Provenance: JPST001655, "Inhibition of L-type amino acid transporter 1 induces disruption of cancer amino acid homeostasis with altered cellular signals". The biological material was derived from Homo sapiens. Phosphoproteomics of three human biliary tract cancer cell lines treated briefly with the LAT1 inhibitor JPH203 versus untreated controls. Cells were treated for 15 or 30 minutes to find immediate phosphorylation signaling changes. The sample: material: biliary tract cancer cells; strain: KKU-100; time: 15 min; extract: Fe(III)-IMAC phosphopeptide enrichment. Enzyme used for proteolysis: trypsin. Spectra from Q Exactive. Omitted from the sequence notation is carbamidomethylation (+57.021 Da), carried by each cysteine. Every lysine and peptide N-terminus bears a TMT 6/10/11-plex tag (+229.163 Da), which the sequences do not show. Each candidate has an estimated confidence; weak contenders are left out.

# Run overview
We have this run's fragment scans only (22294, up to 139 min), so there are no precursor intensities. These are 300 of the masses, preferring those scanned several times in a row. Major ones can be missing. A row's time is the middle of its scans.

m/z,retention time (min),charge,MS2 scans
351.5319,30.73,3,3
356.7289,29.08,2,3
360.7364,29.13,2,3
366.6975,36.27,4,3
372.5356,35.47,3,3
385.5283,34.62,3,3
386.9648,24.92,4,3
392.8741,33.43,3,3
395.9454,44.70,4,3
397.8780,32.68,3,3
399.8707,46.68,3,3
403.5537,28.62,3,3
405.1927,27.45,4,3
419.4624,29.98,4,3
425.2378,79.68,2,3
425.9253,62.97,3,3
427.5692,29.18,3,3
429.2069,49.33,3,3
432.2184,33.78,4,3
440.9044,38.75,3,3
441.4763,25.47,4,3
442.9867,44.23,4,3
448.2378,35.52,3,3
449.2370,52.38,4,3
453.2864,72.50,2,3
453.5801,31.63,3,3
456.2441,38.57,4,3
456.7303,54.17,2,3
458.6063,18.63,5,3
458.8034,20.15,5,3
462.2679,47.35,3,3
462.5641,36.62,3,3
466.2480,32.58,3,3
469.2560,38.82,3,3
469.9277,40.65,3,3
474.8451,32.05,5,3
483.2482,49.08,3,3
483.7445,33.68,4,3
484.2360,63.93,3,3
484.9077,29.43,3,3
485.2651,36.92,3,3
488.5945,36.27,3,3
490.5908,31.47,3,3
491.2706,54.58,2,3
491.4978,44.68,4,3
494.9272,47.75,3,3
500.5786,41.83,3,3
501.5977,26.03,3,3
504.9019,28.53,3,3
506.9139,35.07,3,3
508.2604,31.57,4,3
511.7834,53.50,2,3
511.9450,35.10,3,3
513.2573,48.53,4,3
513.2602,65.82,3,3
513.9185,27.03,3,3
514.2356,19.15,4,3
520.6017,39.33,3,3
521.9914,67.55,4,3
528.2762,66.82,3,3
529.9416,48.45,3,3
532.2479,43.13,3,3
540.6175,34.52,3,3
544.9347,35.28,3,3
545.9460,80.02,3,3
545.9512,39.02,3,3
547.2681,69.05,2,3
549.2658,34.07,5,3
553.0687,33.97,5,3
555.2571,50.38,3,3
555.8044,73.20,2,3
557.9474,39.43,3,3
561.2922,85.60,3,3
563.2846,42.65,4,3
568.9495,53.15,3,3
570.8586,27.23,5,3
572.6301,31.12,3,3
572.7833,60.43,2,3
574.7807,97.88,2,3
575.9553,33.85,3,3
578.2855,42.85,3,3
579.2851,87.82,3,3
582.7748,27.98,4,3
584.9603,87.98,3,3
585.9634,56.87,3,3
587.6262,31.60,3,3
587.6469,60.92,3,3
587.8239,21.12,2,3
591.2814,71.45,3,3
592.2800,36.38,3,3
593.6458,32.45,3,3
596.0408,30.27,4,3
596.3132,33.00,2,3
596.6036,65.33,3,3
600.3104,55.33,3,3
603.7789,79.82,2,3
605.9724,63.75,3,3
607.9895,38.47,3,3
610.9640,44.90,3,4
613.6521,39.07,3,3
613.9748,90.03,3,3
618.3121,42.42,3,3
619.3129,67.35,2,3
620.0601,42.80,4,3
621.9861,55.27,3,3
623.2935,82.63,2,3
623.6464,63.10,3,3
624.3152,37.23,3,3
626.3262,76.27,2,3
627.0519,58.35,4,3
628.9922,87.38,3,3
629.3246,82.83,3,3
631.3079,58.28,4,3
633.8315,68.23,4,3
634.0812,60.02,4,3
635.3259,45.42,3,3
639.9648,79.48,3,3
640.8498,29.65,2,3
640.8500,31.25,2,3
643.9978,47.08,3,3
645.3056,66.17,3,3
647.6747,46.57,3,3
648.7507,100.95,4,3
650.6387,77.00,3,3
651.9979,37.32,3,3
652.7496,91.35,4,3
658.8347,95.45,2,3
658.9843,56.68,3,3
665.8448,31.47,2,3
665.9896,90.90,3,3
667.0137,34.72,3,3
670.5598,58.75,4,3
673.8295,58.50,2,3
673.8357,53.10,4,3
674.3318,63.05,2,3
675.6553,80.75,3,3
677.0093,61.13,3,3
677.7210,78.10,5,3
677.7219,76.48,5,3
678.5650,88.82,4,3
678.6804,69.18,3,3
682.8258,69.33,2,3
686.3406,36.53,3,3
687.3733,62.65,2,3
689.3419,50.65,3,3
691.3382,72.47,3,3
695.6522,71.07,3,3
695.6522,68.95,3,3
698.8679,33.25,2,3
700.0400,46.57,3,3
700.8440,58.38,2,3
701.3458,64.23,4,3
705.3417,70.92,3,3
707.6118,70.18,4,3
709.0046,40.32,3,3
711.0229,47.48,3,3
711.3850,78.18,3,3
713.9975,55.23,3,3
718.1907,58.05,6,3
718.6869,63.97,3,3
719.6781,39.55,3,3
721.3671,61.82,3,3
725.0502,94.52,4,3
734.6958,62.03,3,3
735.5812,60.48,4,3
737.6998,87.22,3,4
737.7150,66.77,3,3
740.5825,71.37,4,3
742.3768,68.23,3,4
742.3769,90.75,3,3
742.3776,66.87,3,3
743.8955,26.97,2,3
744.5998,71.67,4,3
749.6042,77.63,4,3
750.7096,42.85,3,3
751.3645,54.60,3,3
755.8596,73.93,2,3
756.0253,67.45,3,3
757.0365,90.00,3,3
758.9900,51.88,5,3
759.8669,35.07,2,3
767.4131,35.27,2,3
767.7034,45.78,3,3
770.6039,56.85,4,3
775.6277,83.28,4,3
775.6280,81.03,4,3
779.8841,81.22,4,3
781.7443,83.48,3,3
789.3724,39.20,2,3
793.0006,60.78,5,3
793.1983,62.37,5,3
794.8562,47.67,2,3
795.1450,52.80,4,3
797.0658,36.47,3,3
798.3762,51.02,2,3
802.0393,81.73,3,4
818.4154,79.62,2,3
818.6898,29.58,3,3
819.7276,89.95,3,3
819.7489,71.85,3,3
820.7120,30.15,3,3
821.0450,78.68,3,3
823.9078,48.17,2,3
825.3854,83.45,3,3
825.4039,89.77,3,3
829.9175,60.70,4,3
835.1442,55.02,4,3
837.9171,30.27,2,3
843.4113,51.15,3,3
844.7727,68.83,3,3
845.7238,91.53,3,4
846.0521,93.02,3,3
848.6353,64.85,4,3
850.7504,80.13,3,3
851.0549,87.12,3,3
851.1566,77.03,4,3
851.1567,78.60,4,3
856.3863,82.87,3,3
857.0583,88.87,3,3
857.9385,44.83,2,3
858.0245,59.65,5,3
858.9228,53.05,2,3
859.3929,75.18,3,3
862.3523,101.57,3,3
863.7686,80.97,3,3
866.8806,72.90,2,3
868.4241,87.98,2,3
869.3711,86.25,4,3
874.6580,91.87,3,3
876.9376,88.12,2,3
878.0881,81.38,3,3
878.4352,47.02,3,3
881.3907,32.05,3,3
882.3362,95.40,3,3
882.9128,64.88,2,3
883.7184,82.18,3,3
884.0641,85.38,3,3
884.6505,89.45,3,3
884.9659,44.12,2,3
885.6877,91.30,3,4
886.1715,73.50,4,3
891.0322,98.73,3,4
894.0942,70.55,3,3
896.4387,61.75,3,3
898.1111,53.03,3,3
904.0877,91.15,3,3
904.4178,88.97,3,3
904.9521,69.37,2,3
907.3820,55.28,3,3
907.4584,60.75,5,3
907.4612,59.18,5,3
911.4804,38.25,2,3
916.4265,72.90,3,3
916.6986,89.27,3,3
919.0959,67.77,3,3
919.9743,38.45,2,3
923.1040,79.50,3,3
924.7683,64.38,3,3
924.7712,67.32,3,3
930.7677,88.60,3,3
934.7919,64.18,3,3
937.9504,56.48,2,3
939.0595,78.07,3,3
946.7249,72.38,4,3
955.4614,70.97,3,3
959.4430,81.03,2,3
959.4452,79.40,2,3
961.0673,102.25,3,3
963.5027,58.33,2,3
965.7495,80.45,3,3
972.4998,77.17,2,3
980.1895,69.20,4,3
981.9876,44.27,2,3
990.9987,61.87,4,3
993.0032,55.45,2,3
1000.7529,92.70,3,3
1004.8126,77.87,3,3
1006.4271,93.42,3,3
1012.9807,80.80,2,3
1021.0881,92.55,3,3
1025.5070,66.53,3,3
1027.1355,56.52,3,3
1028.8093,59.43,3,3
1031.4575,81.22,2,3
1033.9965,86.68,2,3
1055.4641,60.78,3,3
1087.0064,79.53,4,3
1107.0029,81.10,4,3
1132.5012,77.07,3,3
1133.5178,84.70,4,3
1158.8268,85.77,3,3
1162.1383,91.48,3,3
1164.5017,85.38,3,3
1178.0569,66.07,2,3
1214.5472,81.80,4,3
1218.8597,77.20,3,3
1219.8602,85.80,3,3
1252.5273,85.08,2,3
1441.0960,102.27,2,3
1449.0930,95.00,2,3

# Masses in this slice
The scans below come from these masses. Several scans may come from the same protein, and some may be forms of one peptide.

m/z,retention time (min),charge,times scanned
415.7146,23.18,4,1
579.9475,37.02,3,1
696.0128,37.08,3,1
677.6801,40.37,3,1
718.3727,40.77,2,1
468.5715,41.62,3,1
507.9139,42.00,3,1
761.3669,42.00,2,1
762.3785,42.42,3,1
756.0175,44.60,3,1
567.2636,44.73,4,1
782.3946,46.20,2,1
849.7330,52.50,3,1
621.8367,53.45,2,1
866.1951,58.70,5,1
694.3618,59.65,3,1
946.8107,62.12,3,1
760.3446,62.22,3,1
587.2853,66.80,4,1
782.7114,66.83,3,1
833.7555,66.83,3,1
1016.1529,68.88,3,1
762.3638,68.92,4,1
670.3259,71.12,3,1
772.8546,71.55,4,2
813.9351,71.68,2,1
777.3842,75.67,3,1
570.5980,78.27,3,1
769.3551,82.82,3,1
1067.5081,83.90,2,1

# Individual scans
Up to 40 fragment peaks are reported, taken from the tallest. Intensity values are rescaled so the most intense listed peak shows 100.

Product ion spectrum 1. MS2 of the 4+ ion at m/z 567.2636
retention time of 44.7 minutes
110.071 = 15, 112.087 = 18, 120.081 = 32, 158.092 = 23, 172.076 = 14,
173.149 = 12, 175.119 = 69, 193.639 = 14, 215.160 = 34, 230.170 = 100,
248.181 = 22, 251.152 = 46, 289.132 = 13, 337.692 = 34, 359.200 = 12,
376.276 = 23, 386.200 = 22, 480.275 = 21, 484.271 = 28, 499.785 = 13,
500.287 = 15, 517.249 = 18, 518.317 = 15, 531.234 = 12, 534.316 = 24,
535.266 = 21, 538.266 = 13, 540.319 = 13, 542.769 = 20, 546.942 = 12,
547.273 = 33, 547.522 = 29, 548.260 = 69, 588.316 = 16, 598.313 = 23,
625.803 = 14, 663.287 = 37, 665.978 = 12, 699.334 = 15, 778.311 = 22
Match: RDNSS(+79.97)FDKDDNQMR 0.70; alternatively RDNS(+79.97)SFDKDDNQMR 0.25
Too few site-determining ions to place the modification firmly.
Explained peaks (best match):
- 112.09: immonium R-NH3
- 120.08: immonium F
- 158.09: y_1-NH3
- 175.12: y_1
- 193.64: b_1++
- 230.17: intact tag
- 251.15: b_2++
- 289.13: y_2-NH3
- 386.20: b_5-H3PO4++
- 484.27: b_2-NH3
- 517.25: b_7-H3PO4++
- 531.23: y_4-NH3
- 542.77: precursor-H3PO4++++
- 548.26: y_4
- 588.32: int(DKD)
- 598.31: b_3-NH3
- 625.80: y_8++
- 663.29: y_5
- 699.33: y_9++
- 778.31: y_6

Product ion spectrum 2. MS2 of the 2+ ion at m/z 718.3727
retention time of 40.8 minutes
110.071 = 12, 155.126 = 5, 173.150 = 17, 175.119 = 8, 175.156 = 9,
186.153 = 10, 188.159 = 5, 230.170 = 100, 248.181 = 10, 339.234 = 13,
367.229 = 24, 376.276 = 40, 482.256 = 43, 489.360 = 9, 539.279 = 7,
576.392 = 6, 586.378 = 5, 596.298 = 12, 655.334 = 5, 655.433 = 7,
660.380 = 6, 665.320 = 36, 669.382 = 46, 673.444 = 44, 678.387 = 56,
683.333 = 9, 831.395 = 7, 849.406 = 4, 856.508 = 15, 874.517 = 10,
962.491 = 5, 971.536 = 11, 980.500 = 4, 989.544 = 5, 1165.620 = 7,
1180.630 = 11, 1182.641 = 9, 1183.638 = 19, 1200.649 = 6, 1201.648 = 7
Match: HDGGS(+79.97)PSIK 0.99
Explained peaks:
- 110.07: immonium H
- 230.17: intact tag
- 339.23: a_1
- 367.23: b_1
- 376.28: y_1
- 482.26: b_2
- 489.36: y_2
- 539.28: b_3
- 576.39: y_3
- 596.30: b_4
- 655.43: y_4-H2O
- 665.32: b_5-H3PO4
- 669.38: precursor-H3PO4++
- 673.44: y_4
- 849.41: b_7-H3PO4
- 856.51: y_7-H3PO4
- 962.49: b_8-H3PO4
- 971.54: y_8-H3PO4

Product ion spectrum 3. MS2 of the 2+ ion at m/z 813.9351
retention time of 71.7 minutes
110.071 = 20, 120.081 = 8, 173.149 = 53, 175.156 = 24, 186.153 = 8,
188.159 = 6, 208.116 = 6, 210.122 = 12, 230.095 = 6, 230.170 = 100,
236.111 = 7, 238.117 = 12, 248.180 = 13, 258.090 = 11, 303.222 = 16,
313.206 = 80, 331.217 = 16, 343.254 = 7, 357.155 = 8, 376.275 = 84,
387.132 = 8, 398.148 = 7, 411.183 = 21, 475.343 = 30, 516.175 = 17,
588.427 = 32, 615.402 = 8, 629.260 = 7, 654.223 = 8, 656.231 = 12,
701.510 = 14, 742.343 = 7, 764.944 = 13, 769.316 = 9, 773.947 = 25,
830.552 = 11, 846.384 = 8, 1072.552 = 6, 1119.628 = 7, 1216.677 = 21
Match: T(+79.97)PCEEILVK 0.99
Explained peaks:
- 230.17: intact tag
- 376.28: y_1
- 387.13: int(PCE)
- 411.18: b_1
- 475.34: y_2
- 516.18: int(PCEE)
- 588.43: y_3
- 629.26: int(PCEEI)
- 701.51: y_4
- 742.34: int(PCEEIL)
- 764.94: precursor-H3PO4++
- 830.55: y_5
- 1119.63: y_7
- 1216.68: y_8

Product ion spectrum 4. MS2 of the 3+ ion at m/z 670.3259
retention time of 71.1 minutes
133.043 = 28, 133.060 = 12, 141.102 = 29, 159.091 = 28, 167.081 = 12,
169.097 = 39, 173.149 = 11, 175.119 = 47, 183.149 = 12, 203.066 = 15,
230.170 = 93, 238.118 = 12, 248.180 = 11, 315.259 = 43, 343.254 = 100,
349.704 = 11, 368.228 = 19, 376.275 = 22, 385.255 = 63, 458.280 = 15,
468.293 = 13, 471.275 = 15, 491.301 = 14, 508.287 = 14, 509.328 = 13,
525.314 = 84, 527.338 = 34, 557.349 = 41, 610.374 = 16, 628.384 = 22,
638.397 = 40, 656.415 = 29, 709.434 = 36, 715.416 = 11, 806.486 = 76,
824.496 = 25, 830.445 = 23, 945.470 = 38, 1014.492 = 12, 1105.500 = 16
Match: LPSTSDDCPAIGT(+79.97)PLR 0.99
Explained peaks:
- 133.04: immonium C(cam)
- 141.10: int(PA-CO)
- 169.10: int(PA)
- 175.12: y_1
- 203.07: int(SD)
- 230.17: intact tag
- 315.26: a_1
- 343.25: b_1
- 368.23: y_3-NH3
- 385.26: y_3
- 468.29: y_4-H3PO4
- 509.33: b_3-H2O
- 525.31: y_5-H3PO4
- 527.34: b_3
- 610.37: b_4-H2O
- 628.38: b_4
- 638.40: y_6-H3PO4
- 709.43: y_7-H3PO4
- 715.42: b_5
- 806.49: y_8-H3PO4
- 830.45: b_6
- 945.47: b_7
- 1105.50: b_8

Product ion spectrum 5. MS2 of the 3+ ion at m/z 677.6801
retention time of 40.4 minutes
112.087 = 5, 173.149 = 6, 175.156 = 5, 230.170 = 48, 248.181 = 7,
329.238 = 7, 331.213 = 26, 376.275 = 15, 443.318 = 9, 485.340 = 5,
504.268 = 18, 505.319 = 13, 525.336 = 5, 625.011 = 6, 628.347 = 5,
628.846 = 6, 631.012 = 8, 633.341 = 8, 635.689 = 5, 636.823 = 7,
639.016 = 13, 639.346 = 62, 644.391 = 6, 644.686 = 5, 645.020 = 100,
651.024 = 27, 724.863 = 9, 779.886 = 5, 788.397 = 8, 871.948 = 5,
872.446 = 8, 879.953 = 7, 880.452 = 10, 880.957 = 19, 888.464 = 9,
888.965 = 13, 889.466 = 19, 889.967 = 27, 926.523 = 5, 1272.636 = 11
Match: VRGVS(+79.97)SESSGDREK 0.55; alternatively VRGVSS(+79.97)ESSGDREK 0.30
Too few site-determining ions to place the modification firmly.
Explained peaks (best match):
- 112.09: immonium R-NH3
- 230.17: intact tag
- 329.24: b_1
- 331.21: y_3++
- 376.28: y_1
- 485.34: b_2
- 504.27: y_7++
- 505.32: y_2
- 525.34: b_3-NH3
- 636.82: b_11-H3PO4++
- 644.39: y_3-NH3
- 645.02: precursor-H3PO4+++
- 724.86: y_12-H3PO4++
- 926.52: b_7-H3PO4
- 1272.64: b_11-H3PO4

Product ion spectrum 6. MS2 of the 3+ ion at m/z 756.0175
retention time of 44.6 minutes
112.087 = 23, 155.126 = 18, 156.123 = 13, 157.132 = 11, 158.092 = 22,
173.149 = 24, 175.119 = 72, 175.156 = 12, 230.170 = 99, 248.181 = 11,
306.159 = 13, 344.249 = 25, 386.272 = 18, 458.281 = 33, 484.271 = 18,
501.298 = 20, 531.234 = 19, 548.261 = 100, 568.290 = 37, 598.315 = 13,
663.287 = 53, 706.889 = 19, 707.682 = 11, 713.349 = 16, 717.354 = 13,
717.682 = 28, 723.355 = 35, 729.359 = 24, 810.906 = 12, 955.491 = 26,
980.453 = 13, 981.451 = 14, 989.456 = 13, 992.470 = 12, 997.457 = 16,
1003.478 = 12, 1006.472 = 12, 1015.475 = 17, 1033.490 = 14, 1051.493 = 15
Match: RDNS(+79.97)SFDKDDNQMR 0.50; alternatively RDNSS(+79.97)FDKDDNQMR 0.50
Too few site-determining ions to place the modification firmly.
Explained peaks (best match):
- 112.09: immonium R-NH3
- 158.09: y_1-NH3
- 175.12: y_1
- 230.17: intact tag
- 306.16: y_2
- 386.27: b_1
- 484.27: b_2-NH3
- 501.30: b_2
- 531.23: y_4-NH3
- 548.26: y_4
- 568.29: y_7++
- 598.32: b_3-NH3
- 663.29: y_5
- 723.36: precursor-H3PO4+++
- 810.91: b_10-H3PO4++
- 1033.49: b_7-H3PO4

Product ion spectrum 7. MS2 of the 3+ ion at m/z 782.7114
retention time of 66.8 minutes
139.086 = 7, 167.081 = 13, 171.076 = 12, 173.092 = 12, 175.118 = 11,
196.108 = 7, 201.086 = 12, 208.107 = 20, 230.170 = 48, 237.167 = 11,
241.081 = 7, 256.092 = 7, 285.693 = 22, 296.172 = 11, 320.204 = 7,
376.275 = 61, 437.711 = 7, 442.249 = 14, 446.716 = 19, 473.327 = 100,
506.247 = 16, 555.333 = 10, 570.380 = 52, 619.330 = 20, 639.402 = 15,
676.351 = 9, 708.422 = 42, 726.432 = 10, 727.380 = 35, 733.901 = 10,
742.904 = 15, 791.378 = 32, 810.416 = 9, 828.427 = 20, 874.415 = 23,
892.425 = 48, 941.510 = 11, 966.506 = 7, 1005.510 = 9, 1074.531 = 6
Match: M(+15.99)EIGDTLSTAEESS(+79.97)PPK 0.98
Explained peaks:
- 173.09: int(TA)
- 201.09: int(AE)
- 230.17: intact tag
- 237.17: y_2++
- 285.69: y_3++
- 320.20: y_4-H3PO4++
- 376.28: y_1
- 442.25: b_2-CH4SO
- 473.33: y_2
- 506.25: b_2
- 555.33: b_3-CH4SO
- 570.38: y_3
- 619.33: b_3
- 639.40: y_4-H3PO4
- 676.35: b_4
- 726.43: y_5-H3PO4
- 727.38: b_5-CH4SO
- 791.38: b_5
- 828.43: b_6-CH4SO
- 874.42: b_6-H2O
- 892.43: b_6
- 941.51: b_7-CH4SO
- 1005.51: b_7
- 1074.53: b_8-H2O

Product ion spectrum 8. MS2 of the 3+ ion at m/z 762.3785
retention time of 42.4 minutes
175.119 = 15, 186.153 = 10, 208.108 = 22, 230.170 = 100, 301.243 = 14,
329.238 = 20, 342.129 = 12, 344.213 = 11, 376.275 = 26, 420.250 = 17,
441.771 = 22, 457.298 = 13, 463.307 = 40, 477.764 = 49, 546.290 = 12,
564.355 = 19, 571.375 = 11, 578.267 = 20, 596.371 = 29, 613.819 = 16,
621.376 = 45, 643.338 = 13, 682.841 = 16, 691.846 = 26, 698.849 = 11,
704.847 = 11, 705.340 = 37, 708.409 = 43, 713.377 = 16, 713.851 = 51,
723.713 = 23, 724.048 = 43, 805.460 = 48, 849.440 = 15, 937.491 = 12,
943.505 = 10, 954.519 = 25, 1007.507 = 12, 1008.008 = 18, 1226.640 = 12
Match: VQRPEDASGGSS(+79.97)PSGTSK 0.80; alternatively VQRPEDASGGS(+79.97)SPSGTSK 0.15
Too few site-determining ions to place the modification firmly.
Explained peaks (best match):
- 230.17: intact tag
- 301.24: a_1
- 329.24: b_1
- 342.13: int(PED)
- 376.28: y_1
- 420.25: b_5++
- 457.30: b_2
- 463.31: y_2
- 477.76: b_6++
- 564.36: y_3
- 578.27: y_10-H2O++
- 596.37: b_3-NH3
- 613.82: b_10++
- 621.38: y_4
- 691.85: b_12-H3PO4++
- 708.41: y_5
- 805.46: y_6
- 937.49: b_6-NH3
- 954.52: b_6
- 1226.64: b_10

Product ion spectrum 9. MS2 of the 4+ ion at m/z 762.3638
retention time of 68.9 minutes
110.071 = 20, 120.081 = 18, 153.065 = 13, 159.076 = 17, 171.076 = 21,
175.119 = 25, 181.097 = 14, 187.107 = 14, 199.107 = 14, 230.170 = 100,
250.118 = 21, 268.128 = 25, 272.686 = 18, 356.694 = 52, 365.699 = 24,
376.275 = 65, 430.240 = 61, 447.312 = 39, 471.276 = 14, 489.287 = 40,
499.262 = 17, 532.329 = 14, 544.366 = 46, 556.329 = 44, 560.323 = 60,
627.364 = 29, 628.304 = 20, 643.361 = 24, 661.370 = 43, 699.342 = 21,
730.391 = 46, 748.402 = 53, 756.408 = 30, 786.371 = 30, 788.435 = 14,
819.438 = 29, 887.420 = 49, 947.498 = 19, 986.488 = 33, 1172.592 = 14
Match: GTTATSAQANSTPTSVASVVTSAES(+79.97)PASR picked at isotope +1 0.99
Explained peaks:
- 159.08: int(SA)
- 175.12: y_1
- 181.10: int(TP-H2O)
- 187.11: int(SV)
- 199.11: int(TP)
- 230.17: intact tag
- 430.24: y_4
- 471.28: b_3-H2O
- 489.29: b_3
- 499.26: y_5-H3PO4
- 532.33: a_4
- 560.32: b_4
- 628.30: y_6-H3PO4
- 643.36: b_5-H2O
- 661.37: b_5
- 699.34: y_7-H3PO4
- 730.39: b_6-H2O
- 748.40: b_6
- 786.37: y_8-H3PO4
- 819.44: b_7
- 887.42: y_9-H3PO4
- 947.50: b_8
- 986.49: y_10-H3PO4
- 1172.59: y_12-H3PO4

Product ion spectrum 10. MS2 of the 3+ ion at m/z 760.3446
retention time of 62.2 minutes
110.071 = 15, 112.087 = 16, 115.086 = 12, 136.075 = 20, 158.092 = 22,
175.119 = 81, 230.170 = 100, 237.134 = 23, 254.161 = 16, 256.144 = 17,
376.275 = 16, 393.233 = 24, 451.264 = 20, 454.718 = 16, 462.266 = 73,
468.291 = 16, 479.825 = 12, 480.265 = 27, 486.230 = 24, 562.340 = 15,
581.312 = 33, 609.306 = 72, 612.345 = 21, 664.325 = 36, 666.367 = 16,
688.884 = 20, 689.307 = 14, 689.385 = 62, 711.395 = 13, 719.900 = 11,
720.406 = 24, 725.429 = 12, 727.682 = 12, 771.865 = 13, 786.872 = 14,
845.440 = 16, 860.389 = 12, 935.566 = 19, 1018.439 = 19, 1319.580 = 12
Match: YSEPRPWSS(+79.97)TDSDSSLR 0.45; alternatively YSEPRPWS(+79.97)STDSDSSLR 0.25; alternatively YSEPRPWSST(+79.97)DSDSSLR 0.20
Too few site-determining ions to place the modification firmly.
Explained peaks (best match):
- 112.09: immonium R-NH3
- 136.08: immonium Y
- 158.09: y_1-NH3
- 175.12: y_1
- 230.17: intact tag
- 254.16: int(PR)
- 393.23: b_1
- 462.27: y_4
- 480.27: b_2
- 581.31: a_3
- 609.31: b_3
- 664.33: y_6
- 727.68: precursor-H3PO4+++
- 786.87: y_14-H3PO4++
- 845.44: b_5-NH3
- 860.39: b_13-H3PO4++
- 1319.58: y_12-H3PO4

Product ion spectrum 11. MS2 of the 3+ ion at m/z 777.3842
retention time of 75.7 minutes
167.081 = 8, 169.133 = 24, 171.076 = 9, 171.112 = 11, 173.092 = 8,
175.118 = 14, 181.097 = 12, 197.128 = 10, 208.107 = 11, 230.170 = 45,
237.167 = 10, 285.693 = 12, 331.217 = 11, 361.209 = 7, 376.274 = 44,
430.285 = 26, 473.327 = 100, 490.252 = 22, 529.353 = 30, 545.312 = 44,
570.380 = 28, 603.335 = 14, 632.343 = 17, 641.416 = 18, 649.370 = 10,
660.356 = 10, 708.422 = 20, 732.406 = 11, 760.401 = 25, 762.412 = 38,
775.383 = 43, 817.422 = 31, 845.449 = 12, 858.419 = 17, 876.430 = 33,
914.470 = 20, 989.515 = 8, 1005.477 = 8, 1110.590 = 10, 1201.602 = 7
Compared with scan 7, this peptide measures about 15.98 Da lighter. Recurring here: scan 7's y_1, y_2, y_2++, y_3 and y_3++. Moved by the same mass: that scan's b_3 to 603.34, b_4 to 660.36, b_5 to 775.38, b_6 to 876.43, b_7 to 989.52.
Match: MEIGDTLSTAEESS(+79.97)PPK 0.60; alternatively MEIGDTLSTAEES(+79.97)SPPK 0.20; alternatively MEIGDTLS(+79.97)TAEESSPPK 0.05
Too few site-determining ions to place the modification firmly.
Explained peaks (best match):
- 171.11: int(IG)
- 173.09: int(TA)
- 230.17: intact tag
- 237.17: y_2++
- 285.69: y_3++
- 361.21: b_1
- 376.27: y_1
- 473.33: y_2
- 490.25: b_2
- 570.38: y_3
- 603.34: b_3
- 660.36: b_4
- 775.38: b_5
- 858.42: b_6-H2O
- 876.43: b_6
- 989.52: b_7

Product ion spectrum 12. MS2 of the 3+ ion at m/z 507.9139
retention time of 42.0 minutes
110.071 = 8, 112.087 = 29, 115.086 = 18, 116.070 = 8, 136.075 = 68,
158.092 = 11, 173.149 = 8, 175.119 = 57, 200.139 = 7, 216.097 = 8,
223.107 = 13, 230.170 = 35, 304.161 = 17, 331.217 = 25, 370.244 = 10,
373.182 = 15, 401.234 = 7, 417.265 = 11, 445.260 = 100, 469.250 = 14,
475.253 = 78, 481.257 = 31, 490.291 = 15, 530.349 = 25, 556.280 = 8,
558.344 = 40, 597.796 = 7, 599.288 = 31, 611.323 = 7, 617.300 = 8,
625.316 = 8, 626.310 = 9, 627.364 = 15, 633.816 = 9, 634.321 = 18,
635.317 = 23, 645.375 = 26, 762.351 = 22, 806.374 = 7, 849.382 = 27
Match: TNLSYSRS(+79.97)ER 0.70; alternatively TNLSY(+79.97)SRSER 0.15; alternatively TNLSYS(+79.97)RSER 0.10; alternatively TNLS(+79.97)YSRSER 0.05
Too few site-determining ions to place the modification firmly.
Explained peaks (best match):
- 112.09: immonium R-NH3
- 136.08: immonium Y
- 158.09: y_1-NH3
- 175.12: y_1
- 230.17: intact tag
- 304.16: y_2
- 331.22: b_1
- 373.18: y_3-H3PO4
- 417.27: a_2
- 445.26: b_2
- 475.25: precursor-H3PO4+++
- 530.35: a_3
- 558.34: b_3
- 625.32: b_9-H3PO4++
- 627.36: b_4-H2O
- 645.38: b_4

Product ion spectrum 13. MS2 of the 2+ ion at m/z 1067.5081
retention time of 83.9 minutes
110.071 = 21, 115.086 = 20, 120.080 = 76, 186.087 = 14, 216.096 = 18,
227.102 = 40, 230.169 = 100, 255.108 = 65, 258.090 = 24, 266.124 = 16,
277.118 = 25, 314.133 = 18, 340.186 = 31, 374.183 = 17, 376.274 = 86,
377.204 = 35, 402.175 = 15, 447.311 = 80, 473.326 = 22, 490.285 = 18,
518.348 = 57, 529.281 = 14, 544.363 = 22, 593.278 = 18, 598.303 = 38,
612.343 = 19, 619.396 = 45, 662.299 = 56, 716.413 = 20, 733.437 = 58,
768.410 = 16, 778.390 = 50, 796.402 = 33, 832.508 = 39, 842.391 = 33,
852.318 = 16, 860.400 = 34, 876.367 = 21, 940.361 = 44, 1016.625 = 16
Match: no confident match

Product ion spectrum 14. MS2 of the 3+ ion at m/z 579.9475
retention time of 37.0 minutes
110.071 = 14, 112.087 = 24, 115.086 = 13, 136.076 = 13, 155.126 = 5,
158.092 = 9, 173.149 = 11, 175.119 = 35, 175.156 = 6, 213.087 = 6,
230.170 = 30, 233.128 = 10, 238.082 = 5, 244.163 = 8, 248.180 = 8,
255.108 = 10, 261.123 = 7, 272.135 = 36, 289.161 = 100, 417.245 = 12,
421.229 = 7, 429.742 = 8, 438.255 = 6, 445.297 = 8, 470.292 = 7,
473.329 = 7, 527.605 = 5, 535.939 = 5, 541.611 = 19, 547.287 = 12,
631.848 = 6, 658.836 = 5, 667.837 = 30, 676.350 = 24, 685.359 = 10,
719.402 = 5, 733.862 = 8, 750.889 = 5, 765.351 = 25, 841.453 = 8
Match: TRYS(+79.97)RPYTDNR 0.95
Explained peaks:
- 112.09: immonium R-NH3
- 136.08: immonium Y
- 158.09: y_1-NH3
- 175.12: y_1
- 230.17: intact tag
- 233.13: int(PY-CO)
- 244.16: b_2++
- 261.12: int(PY)
- 272.14: y_2-NH3
- 289.16: y_2
- 438.26: b_5-H3PO4++
- 470.29: b_2-NH3
- 547.29: precursor-H3PO4+++
- 676.35: b_9-H3PO4++
- 719.40: b_4-H3PO4
- 765.35: y_6

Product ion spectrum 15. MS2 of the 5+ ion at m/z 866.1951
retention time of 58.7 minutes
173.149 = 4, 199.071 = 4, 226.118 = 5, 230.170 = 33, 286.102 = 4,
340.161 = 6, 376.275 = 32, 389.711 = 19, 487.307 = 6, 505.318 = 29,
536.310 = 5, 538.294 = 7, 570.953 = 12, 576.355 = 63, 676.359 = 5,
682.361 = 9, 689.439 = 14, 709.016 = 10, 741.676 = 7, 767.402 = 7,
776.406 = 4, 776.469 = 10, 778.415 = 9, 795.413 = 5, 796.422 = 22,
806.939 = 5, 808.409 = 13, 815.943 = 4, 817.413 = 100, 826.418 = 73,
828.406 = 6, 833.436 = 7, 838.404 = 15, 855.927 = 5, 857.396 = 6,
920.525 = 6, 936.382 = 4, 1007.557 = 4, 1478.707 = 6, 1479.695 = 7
Match: HERGS(+79.97)PS(+79.97)HSKSPAYTPQNLDS(+79.97)ESESGSSIAEK 0.15; alternatively HERGS(+79.97)PSHS(+79.97)KSPAYTPQNLDS(+79.97)ESESGSSIAEK 0.15; alternatively HERGSPS(+79.97)HSKS(+79.97)PAYTPQNLDS(+79.97)ESESGSSIAEK 0.10; alternatively HERGSPSHS(+79.97)KS(+79.97)PAYTPQNLDS(+79.97)ESESGSSIAEK 0.10
Too few site-determining ions to place the modification firmly.
Explained peaks (best match):
- 230.17: intact tag
- 340.16: int(PQN)
- 376.28: y_1
- 389.71: b_5-H3PO4++
- 487.31: y_2-H2O
- 505.32: y_2
- 576.36: y_3
- 689.44: y_4
- 776.47: y_5
- 778.42: b_5-H3PO4
- 855.93: b_11-H3PO4++
- 920.53: y_7
- 1007.56: y_8

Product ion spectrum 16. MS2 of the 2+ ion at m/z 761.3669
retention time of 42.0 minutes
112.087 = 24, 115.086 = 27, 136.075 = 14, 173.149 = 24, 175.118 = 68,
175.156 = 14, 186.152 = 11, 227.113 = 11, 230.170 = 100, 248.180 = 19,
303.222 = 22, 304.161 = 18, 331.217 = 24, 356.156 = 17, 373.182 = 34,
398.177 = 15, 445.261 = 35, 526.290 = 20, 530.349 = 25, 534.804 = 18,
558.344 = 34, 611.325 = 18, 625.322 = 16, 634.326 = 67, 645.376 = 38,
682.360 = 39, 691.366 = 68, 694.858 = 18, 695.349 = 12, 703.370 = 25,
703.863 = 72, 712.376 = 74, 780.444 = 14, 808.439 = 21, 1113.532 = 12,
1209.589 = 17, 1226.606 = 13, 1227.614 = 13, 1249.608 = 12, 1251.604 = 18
Match: TNLSYSRS(+79.97)ER 0.95
Explained peaks:
- 112.09: immonium R-NH3
- 136.08: immonium Y
- 175.12: y_1
- 230.17: intact tag
- 303.22: a_1
- 304.16: y_2
- 331.22: b_1
- 373.18: y_3-H3PO4
- 445.26: b_2
- 526.29: b_7++
- 530.35: a_3
- 558.34: b_3
- 625.32: b_9-H3PO4++
- 645.38: b_4
- 712.38: precursor-H3PO4++
- 780.44: a_5
- 808.44: b_5

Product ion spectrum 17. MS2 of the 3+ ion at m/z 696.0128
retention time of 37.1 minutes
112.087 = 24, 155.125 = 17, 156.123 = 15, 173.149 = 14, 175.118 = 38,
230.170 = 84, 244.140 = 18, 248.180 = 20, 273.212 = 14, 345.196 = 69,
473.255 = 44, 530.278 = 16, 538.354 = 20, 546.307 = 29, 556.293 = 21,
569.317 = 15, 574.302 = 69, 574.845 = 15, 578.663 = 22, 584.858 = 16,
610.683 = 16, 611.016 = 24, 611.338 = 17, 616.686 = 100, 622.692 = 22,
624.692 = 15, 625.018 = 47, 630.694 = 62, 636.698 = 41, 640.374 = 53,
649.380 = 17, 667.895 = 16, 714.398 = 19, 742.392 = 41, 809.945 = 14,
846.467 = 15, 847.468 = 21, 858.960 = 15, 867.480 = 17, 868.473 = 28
Match: DQTPAPKT(+79.97)PNRS(+79.97)R 0.98
Explained peaks:
- 112.09: immonium R-NH3
- 175.12: y_1
- 230.17: intact tag
- 244.14: y_2-H3PO4
- 345.20: b_1
- 473.26: b_2
- 546.31: a_3
- 556.29: b_3-H2O
- 574.30: b_3
- 611.34: y_5-H3PO4
- 640.37: b_8-H3PO4++
- 714.40: a_5
- 742.39: b_5

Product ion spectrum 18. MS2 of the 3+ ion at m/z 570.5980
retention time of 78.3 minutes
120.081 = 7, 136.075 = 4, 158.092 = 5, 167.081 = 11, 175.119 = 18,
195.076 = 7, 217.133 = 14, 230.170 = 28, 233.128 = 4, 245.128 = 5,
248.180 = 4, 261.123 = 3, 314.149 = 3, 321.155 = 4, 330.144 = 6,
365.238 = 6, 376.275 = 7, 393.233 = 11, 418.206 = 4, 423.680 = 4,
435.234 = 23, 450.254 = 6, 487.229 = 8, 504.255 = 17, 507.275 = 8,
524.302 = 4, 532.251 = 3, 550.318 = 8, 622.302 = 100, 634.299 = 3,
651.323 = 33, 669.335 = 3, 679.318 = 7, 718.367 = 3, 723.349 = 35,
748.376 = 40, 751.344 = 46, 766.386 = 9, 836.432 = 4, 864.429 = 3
Match: YGGDEIPFS(+79.97)PYR 0.99
Explained peaks:
- 120.08: immonium F
- 136.08: immonium Y
- 158.09: y_1-NH3
- 175.12: y_1
- 217.13: int(PF-CO)
- 230.17: intact tag
- 233.13: int(PY-CO)
- 245.13: int(PF)
- 261.12: int(PY)
- 321.16: y_2-NH3
- 365.24: a_1
- 393.23: b_1
- 418.21: y_3-NH3
- 423.68: y_6++
- 435.23: y_3
- 450.25: b_2
- 504.26: y_4-H3PO4
- 507.28: b_3
- 622.30: b_4
- 651.32: y_5-H3PO4
- 723.35: a_5
- 748.38: y_6-H3PO4
- 751.34: b_5
- 836.43: a_6
- 864.43: b_6

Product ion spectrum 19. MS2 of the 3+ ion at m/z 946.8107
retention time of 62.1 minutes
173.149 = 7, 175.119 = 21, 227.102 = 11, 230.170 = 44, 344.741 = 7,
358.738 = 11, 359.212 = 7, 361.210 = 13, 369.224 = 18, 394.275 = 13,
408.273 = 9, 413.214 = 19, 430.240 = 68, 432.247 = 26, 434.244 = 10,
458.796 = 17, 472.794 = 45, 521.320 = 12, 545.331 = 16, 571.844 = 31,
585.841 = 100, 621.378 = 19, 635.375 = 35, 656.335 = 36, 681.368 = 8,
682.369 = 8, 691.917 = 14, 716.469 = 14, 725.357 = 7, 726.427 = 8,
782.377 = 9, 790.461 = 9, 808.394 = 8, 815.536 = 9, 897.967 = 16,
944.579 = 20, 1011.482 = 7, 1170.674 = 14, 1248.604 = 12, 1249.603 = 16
Match: EKVEPEVLSTDTQTS(+79.97)PEPGTR 0.85; alternatively EKVEPEVLS(+79.97)TDTQTSPEPGTR 0.05
Too few site-determining ions to place the modification firmly.
Explained peaks (best match):
- 175.12: y_1
- 227.10: int(EP)
- 230.17: intact tag
- 358.74: b_2++
- 359.21: b_1
- 408.27: b_3++
- 413.21: y_4-NH3
- 430.24: y_4
- 472.79: b_4++
- 521.32: b_5++
- 585.84: b_6++
- 635.38: b_7++
- 656.34: y_6
- 691.92: b_8++
- 716.47: b_2
- 725.36: y_7-H3PO4
- 726.43: b_9-H2O++
- 815.54: b_3
- 944.58: b_4
- 1170.67: b_6

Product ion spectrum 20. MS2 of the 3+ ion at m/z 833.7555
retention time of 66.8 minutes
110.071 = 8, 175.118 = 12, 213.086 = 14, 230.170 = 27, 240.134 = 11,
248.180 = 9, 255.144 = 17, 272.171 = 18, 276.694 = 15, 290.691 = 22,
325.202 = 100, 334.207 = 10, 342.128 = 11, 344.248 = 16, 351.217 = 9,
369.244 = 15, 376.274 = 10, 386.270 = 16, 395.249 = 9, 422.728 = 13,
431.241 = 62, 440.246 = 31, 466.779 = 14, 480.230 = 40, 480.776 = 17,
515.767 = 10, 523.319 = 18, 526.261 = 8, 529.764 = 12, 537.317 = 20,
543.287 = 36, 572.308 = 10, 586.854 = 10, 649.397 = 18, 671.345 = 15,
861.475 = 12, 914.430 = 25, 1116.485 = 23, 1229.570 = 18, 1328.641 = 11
Match: RPPS(+79.97)PDVIVLSDNEQPSSPR 0.99
Explained peaks:
- 175.12: y_1
- 213.09: int(PD)
- 230.17: intact tag
- 255.14: y_2-NH3
- 272.17: y_2
- 290.69: b_3++
- 325.20: b_4-H3PO4++
- 386.27: b_1
- 431.24: b_6-H3PO4++
- 480.23: b_6++
- 480.78: b_7-H3PO4++
- 526.26: y_5-NH3
- 529.76: b_7++
- 537.32: b_8-H3PO4++
- 543.29: y_5
- 586.85: b_9-H3PO4++
- 649.40: b_4-H3PO4
- 671.35: y_6
- 861.48: b_6-H3PO4
- 914.43: y_8
- 1116.49: y_10
- 1229.57: y_11
- 1328.64: y_12

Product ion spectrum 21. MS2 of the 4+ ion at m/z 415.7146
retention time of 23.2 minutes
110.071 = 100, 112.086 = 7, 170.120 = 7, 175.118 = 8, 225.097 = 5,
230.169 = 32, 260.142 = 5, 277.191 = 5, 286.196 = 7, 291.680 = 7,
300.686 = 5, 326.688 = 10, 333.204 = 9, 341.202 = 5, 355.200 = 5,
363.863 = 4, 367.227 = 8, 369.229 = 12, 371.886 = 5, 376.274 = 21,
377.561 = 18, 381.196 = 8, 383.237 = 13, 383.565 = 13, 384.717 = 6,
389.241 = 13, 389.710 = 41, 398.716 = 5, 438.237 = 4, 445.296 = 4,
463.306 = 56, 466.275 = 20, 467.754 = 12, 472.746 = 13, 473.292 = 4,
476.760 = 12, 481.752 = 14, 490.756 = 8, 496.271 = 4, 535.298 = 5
Match: HERGS(+79.97)PSHSK 0.90; alternatively HERGSPS(+79.97)HSK 0.05
Too few site-determining ions to place the modification firmly.
Explained peaks (best match):
- 110.07: immonium H
- 112.09: immonium R-NH3
- 225.10: int(SH)
- 230.17: intact tag
- 291.68: y_3-H2O++
- 300.69: y_3++
- 326.69: b_3++
- 355.20: b_4++
- 367.23: b_1
- 376.27: y_1
- 389.71: b_5-H3PO4++
- 438.24: b_6-H3PO4++
- 445.30: y_2-H2O
- 463.31: y_2
- 481.75: b_7-H3PO4++
- 496.27: b_2

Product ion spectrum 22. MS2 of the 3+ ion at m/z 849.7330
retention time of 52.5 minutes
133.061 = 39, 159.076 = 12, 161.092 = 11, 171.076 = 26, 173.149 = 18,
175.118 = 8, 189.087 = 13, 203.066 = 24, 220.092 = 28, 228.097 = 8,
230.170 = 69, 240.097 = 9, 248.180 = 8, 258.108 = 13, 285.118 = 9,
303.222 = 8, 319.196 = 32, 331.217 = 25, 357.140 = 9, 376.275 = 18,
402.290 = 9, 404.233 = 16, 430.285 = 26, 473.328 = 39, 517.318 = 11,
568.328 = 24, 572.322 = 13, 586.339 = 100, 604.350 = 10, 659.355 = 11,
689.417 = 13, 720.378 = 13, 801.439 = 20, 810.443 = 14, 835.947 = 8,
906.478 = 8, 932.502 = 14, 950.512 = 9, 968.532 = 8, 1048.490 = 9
Match: SSPASSQEGSPSGDQQFS(+79.97)PK picked at isotope +1 0.75
Explained peaks:
- 230.17: intact tag
- 376.28: y_1
- 404.23: b_2
- 473.33: y_2
- 572.32: b_4
- 659.36: b_5
- 689.42: y_4-H3PO4

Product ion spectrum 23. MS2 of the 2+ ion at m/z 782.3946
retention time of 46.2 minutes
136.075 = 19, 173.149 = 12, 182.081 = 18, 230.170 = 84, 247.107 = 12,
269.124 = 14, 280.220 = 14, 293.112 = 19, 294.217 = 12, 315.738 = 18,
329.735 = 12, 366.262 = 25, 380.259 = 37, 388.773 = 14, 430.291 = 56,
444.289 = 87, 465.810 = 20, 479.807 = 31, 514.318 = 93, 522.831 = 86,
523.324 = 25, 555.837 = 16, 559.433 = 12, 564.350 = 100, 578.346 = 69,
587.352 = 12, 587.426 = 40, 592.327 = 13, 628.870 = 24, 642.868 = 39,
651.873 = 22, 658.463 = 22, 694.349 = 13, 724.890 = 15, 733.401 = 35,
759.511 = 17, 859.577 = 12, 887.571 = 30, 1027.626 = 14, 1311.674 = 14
Match: KATQAS(+79.97)QEY 0.98
Explained peaks:
- 136.08: immonium Y
- 182.08: y_1
- 230.17: intact tag
- 293.11: y_2-H2O
- 444.29: b_4++
- 479.81: b_5++
- 514.32: b_6-H3PO4++
- 559.43: a_1
- 578.35: b_7-H3PO4++
- 587.43: b_1
- 642.87: b_8-H3PO4++
- 658.46: b_2
- 733.40: precursor-H3PO4++
- 759.51: b_3
- 859.58: a_4
- 887.57: b_4
- 1027.63: b_6-H3PO4

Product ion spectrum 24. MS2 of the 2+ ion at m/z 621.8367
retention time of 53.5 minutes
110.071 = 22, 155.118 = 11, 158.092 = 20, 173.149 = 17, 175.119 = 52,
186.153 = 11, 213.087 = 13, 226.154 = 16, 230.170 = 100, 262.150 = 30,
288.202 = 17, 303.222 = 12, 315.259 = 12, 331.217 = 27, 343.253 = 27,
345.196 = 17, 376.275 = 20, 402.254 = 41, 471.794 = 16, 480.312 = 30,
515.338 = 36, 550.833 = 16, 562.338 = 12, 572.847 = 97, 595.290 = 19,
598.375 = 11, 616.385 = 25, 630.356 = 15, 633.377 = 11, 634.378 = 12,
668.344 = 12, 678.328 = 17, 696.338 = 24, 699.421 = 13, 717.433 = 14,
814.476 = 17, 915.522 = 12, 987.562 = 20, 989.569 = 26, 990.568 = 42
Match: TAITTAS(+79.97)IR 0.90; alternatively TAITT(+79.97)ASIR 0.05
Too few site-determining ions to place the modification firmly.
Explained peaks (best match):
- 158.09: y_1-NH3
- 175.12: y_1
- 230.17: intact tag
- 288.20: y_2
- 303.22: a_1
- 331.22: b_1
- 402.25: b_2
- 515.34: b_3
- 572.85: precursor-H3PO4++
- 598.38: b_4-H2O
- 616.39: b_4
- 630.36: y_6-H3PO4
- 699.42: b_5-H2O
- 717.43: b_5
- 814.48: y_8-H3PO4

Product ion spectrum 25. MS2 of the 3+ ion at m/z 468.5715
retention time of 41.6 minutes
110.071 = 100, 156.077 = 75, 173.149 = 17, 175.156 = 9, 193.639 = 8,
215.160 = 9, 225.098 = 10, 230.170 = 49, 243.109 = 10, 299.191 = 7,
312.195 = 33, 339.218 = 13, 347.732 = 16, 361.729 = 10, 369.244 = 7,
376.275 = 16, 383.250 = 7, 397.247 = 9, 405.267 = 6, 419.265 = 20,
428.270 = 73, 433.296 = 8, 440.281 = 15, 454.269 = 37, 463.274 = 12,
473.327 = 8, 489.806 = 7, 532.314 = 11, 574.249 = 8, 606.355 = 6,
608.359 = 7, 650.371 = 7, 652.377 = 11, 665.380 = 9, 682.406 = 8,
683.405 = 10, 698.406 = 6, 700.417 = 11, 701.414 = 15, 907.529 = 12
Match: RAPS(+79.97)VANVGSH 0.65
Explained peaks:
- 110.07: immonium H
- 156.08: y_1
- 193.64: b_1++
- 225.10: y_2-H2O
- 230.17: intact tag
- 243.11: y_2
- 312.20: b_4-H3PO4++
- 361.73: b_5-H3PO4++
- 397.25: b_6-H3PO4++
- 440.28: b_2-NH3
- 454.27: b_7-H3PO4++
- 532.31: b_9-H3PO4++
- 907.53: b_7-H3PO4

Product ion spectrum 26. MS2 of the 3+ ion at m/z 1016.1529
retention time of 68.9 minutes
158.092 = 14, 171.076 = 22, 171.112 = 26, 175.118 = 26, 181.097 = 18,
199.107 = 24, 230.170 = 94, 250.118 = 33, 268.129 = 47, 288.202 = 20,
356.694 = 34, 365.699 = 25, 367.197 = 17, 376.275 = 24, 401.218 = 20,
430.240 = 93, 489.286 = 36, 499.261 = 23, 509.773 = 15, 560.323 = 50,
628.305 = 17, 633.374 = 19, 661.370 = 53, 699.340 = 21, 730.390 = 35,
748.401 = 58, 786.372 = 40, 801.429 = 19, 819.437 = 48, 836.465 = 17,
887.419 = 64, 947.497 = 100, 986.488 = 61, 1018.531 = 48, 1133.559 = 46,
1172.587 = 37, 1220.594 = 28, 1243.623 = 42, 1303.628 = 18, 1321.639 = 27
Match: GTTATSAQANSTPTSVASVVTSAES(+79.97)PASR picked at isotope +1 0.99
Explained peaks:
- 158.09: y_1-NH3
- 171.11: int(VA)
- 175.12: y_1
- 181.10: int(TP-H2O)
- 199.11: int(TP)
- 230.17: intact tag
- 430.24: y_4
- 489.29: b_3
- 499.26: y_5-H3PO4
- 560.32: b_4
- 628.31: y_6-H3PO4
- 633.37: a_5
- 661.37: b_5
- 699.34: y_7-H3PO4
- 730.39: b_6-H2O
- 748.40: b_6
- 786.37: y_8-H3PO4
- 801.43: b_7-H2O
- 819.44: b_7
- 887.42: y_9-H3PO4
- 947.50: b_8
- 986.49: y_10-H3PO4
- 1018.53: b_9
- 1172.59: y_12-H3PO4
- 1243.62: y_13-H3PO4
- 1303.63: b_12-NH3

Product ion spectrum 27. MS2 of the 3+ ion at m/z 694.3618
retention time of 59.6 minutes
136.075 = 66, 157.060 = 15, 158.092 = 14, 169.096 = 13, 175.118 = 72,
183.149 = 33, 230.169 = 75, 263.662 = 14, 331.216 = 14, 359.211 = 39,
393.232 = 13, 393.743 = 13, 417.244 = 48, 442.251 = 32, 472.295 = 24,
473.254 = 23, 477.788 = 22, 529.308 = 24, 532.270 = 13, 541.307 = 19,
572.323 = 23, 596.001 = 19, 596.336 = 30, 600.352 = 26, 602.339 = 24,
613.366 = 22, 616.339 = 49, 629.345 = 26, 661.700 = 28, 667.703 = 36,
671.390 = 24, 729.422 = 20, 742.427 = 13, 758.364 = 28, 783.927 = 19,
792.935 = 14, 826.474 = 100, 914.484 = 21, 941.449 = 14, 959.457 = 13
Match: ELQAAGKS(+79.97)PEDLER 0.99
Explained peaks:
- 158.09: y_1-NH3
- 175.12: y_1
- 230.17: intact tag
- 331.22: a_1
- 359.21: b_1
- 417.24: y_3
- 472.30: b_2
- 532.27: y_4
- 600.35: b_3
- 613.37: b_8-H3PO4++
- 661.70: precursor-H3PO4+++
- 671.39: b_4
- 742.43: b_5
- 758.36: y_6
- 783.93: b_11-H3PO4++

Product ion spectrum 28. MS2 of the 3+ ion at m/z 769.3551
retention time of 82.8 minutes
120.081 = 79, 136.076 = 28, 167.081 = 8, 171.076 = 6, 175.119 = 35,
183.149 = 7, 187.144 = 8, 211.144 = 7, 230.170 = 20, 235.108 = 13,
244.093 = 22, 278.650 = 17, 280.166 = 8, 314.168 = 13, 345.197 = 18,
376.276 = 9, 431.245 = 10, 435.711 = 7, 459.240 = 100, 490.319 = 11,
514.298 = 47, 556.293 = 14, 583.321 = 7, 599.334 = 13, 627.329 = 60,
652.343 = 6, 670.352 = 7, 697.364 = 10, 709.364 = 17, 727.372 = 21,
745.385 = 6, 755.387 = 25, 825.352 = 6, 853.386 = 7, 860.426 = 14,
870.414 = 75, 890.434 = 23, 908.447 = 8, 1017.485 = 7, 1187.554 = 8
Match: DNPAQDFSTLYGSS(+79.97)PLER 0.95
Explained peaks:
- 120.08: immonium F
- 136.08: immonium Y
- 175.12: y_1
- 183.15: int(PL-CO)
- 211.14: int(PL)
- 230.17: intact tag
- 235.11: int(FS)
- 244.09: int(QD)
- 345.20: b_1
- 431.25: a_2
- 459.24: b_2
- 514.30: y_4
- 556.29: b_3
- 583.32: y_5-H3PO4
- 599.33: a_4
- 627.33: b_4
- 670.35: y_6-H3PO4
- 727.37: y_7-H3PO4
- 755.39: b_5
- 825.35: y_7
- 853.39: b_6-NH3
- 870.41: b_6
- 890.43: y_8-H3PO4
- 1017.49: b_7
- 1187.55: b_9-H2O

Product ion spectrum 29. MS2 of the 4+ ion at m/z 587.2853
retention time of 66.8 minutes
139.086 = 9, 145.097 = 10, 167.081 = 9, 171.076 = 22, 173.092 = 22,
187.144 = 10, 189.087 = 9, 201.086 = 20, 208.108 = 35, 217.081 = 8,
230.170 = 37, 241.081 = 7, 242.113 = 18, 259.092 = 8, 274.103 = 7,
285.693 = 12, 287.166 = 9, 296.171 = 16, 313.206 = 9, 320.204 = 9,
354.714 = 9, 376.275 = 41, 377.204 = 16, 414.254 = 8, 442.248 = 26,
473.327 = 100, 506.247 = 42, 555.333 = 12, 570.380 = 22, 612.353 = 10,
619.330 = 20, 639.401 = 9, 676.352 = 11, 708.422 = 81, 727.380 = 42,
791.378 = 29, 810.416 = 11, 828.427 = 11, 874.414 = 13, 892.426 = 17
The same neutral mass as scan 7, in a different charge state and at about the same time. Shared peaks include scan 7's b_3, b_4, b_5, b_6, y_1, y_2, y_3 and y_3++.
Match: M(+15.99)EIGDTLSTAEESS(+79.97)PPK 0.95
Explained peaks:
- 145.10: int(TA-CO)
- 171.08: int(ST-H2O)
- 173.09: int(TA)
- 189.09: int(ST)
- 201.09: int(AE)
- 217.08: int(DT)
- 230.17: intact tag
- 241.08: int(EE-H2O)
- 259.09: int(EE)
- 274.10: int(GDT)
- 285.69: y_3++
- 320.20: y_4-H3PO4++
- 376.28: y_1
- 377.20: b_1
- 442.25: b_2-CH4SO
- 473.33: y_2
- 506.25: b_2
- 555.33: b_3-CH4SO
- 570.38: y_3
- 612.35: b_4-CH4SO
- 619.33: b_3
- 639.40: y_4-H3PO4
- 676.35: b_4
- 727.38: b_5-CH4SO
- 791.38: b_5
- 828.43: b_6-CH4SO
- 874.41: b_6-H2O
- 892.43: b_6

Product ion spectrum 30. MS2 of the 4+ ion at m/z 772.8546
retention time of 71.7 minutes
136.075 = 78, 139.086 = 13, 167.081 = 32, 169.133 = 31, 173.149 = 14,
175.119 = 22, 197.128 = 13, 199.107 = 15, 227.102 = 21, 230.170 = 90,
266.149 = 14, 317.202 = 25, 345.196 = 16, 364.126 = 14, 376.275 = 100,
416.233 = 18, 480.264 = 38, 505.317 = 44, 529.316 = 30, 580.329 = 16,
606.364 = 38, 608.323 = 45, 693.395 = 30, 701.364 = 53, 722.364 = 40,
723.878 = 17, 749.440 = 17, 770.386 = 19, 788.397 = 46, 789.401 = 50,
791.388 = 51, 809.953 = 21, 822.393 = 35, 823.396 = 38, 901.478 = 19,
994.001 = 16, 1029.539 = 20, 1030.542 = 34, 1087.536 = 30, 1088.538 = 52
Match: SYQNS(+79.97)PSS(+79.97)DDGIRPLPEYSTEK 0.45; alternatively SYQNS(+79.97)PS(+79.97)SDDGIRPLPEYSTEK 0.40
Too few site-determining ions to place the modification firmly.
Explained peaks (best match):
- 136.08: immonium Y
- 230.17: intact tag
- 317.20: b_1
- 376.28: y_1
- 480.26: b_2
- 505.32: y_2
- 580.33: a_3
- 606.36: y_3
- 608.32: b_3
- 693.40: y_4
- 722.36: b_4
- 791.39: b_5-H3PO4
- 809.95: y_12++

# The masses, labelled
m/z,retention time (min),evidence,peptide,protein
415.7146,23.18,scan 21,HERGS(+79.97)PSHSK (site uncertain),MED1
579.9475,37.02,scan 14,TRYS(+79.97)RPYTDNR,SETD2
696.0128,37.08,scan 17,DQTPAPKT(+79.97)PNRS(+79.97)R,SETD2
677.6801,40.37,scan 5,VRGVS(+79.97)SESSGDREK (site uncertain),SF3B2
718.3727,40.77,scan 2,HDGGS(+79.97)PSIK,MED1
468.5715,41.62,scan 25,RAPS(+79.97)VANVGSH (uncertain),"FLNA, if the peptide is right"
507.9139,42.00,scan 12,TNLSYSRS(+79.97)ER (site uncertain),SETD2
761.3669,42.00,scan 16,TNLSYSRS(+79.97)ER,SETD2
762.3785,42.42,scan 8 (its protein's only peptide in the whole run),VQRPEDASGGSS(+79.97)PSGTSK (site uncertain),EVL (rests on one peptide)
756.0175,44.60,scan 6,RDNS(+79.97)SFDKDDNQMR (site uncertain),R3HDM1
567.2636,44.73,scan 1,RDNSS(+79.97)FDKDDNQMR (site uncertain),R3HDM1
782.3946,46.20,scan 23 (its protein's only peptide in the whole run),KATQAS(+79.97)QEY,H2AX (rests on one peptide)
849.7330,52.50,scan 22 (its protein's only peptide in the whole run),SSPASSQEGSPSGDQQFS(+79.97)PK picked at isotope +1 (uncertain),"PAXIP1, if the peptide is right (rests on one peptide)"
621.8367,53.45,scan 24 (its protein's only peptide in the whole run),TAITTAS(+79.97)IR (site uncertain),HYCC2 (rests on one peptide)
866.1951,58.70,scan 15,HERGS(+79.97)PS(+79.97)HSKSPAYTPQNLDS(+79.97)ESESGSSIAEK (only a guess),"MED1, if the peptide is right"
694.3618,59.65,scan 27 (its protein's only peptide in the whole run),ELQAAGKS(+79.97)PEDLER,GPI (rests on one peptide)
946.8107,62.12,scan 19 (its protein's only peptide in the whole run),EKVEPEVLSTDTQTS(+79.97)PEPGTR (site uncertain),KDM5A (rests on one peptide)
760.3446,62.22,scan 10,YSEPRPWSS(+79.97)TDSDSSLR (site uncertain),R3HDM1
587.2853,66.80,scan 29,M(+15.99)EIGDTLSTAEESS(+79.97)PPK,SETD2
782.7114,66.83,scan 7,M(+15.99)EIGDTLSTAEESS(+79.97)PPK,SETD2
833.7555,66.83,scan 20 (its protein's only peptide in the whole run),RPPS(+79.97)PDVIVLSDNEQPSSPR,GATAD2A (rests on one peptide)
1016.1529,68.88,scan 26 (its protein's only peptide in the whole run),GTTATSAQANSTPTSVASVVTSAES(+79.97)PASR picked at isotope +1,GATAD2A (rests on one peptide)
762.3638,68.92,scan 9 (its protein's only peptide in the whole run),GTTATSAQANSTPTSVASVVTSAES(+79.97)PASR picked at isotope +1,GATAD2A (rests on one peptide)
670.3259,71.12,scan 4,LPSTSDDCPAIGT(+79.97)PLR,MED1
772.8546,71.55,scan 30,SYQNS(+79.97)PSS(+79.97)DDGIRPLPEYSTEK (site uncertain),MED1
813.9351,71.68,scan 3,T(+79.97)PCEEILVK,FLNA
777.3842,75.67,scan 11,MEIGDTLSTAEESS(+79.97)PPK (site uncertain),SETD2
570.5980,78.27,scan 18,YGGDEIPFS(+79.97)PYR,FLNA
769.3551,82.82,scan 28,DNPAQDFSTLYGSS(+79.97)PLER,MED1
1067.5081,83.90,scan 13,unlabelled,-

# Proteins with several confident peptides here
- Scans 1, 6 and 10: 2 peptides of R3H domain-containing protein 1 (R3HDM1, Q15032). These scans cover residues 258-271 and 354-370 of its 1099 residues.
- Scans 2, 4, 21, 28 and 30: 5 peptides of Mediator of RNA polymerase II transcription subunit 1 (MED1, Q15648). These scans cover residues 651-668, 793-808, 1397-1405, 1443-1452 and 1475-1496 of its 1581 residues. Scan 15 may belong here too.
- Scans 3 and 18: 2 peptides of Filamin-A (FLNA, P21333). These scans cover residues 1622-1633 and 2599-2607 of its 2647 residues. Scan 25 may belong here too.
- Scans 7, 11, 12, 14, 16, 17 and 29: 4 peptides of Histone-lysine N-methyltransferase SETD2 (SETD2, Q9BYW2). These scans cover residues 118-134, 415-424, 444-454 and 2049-2061 of its 2564 residues.
- Scans 9, 20 and 26: 2 peptides of Transcriptional repressor p66-alpha (GATAD2A, Q86YP4). These scans cover residues 97-116 and 316-344 of its 633 residues.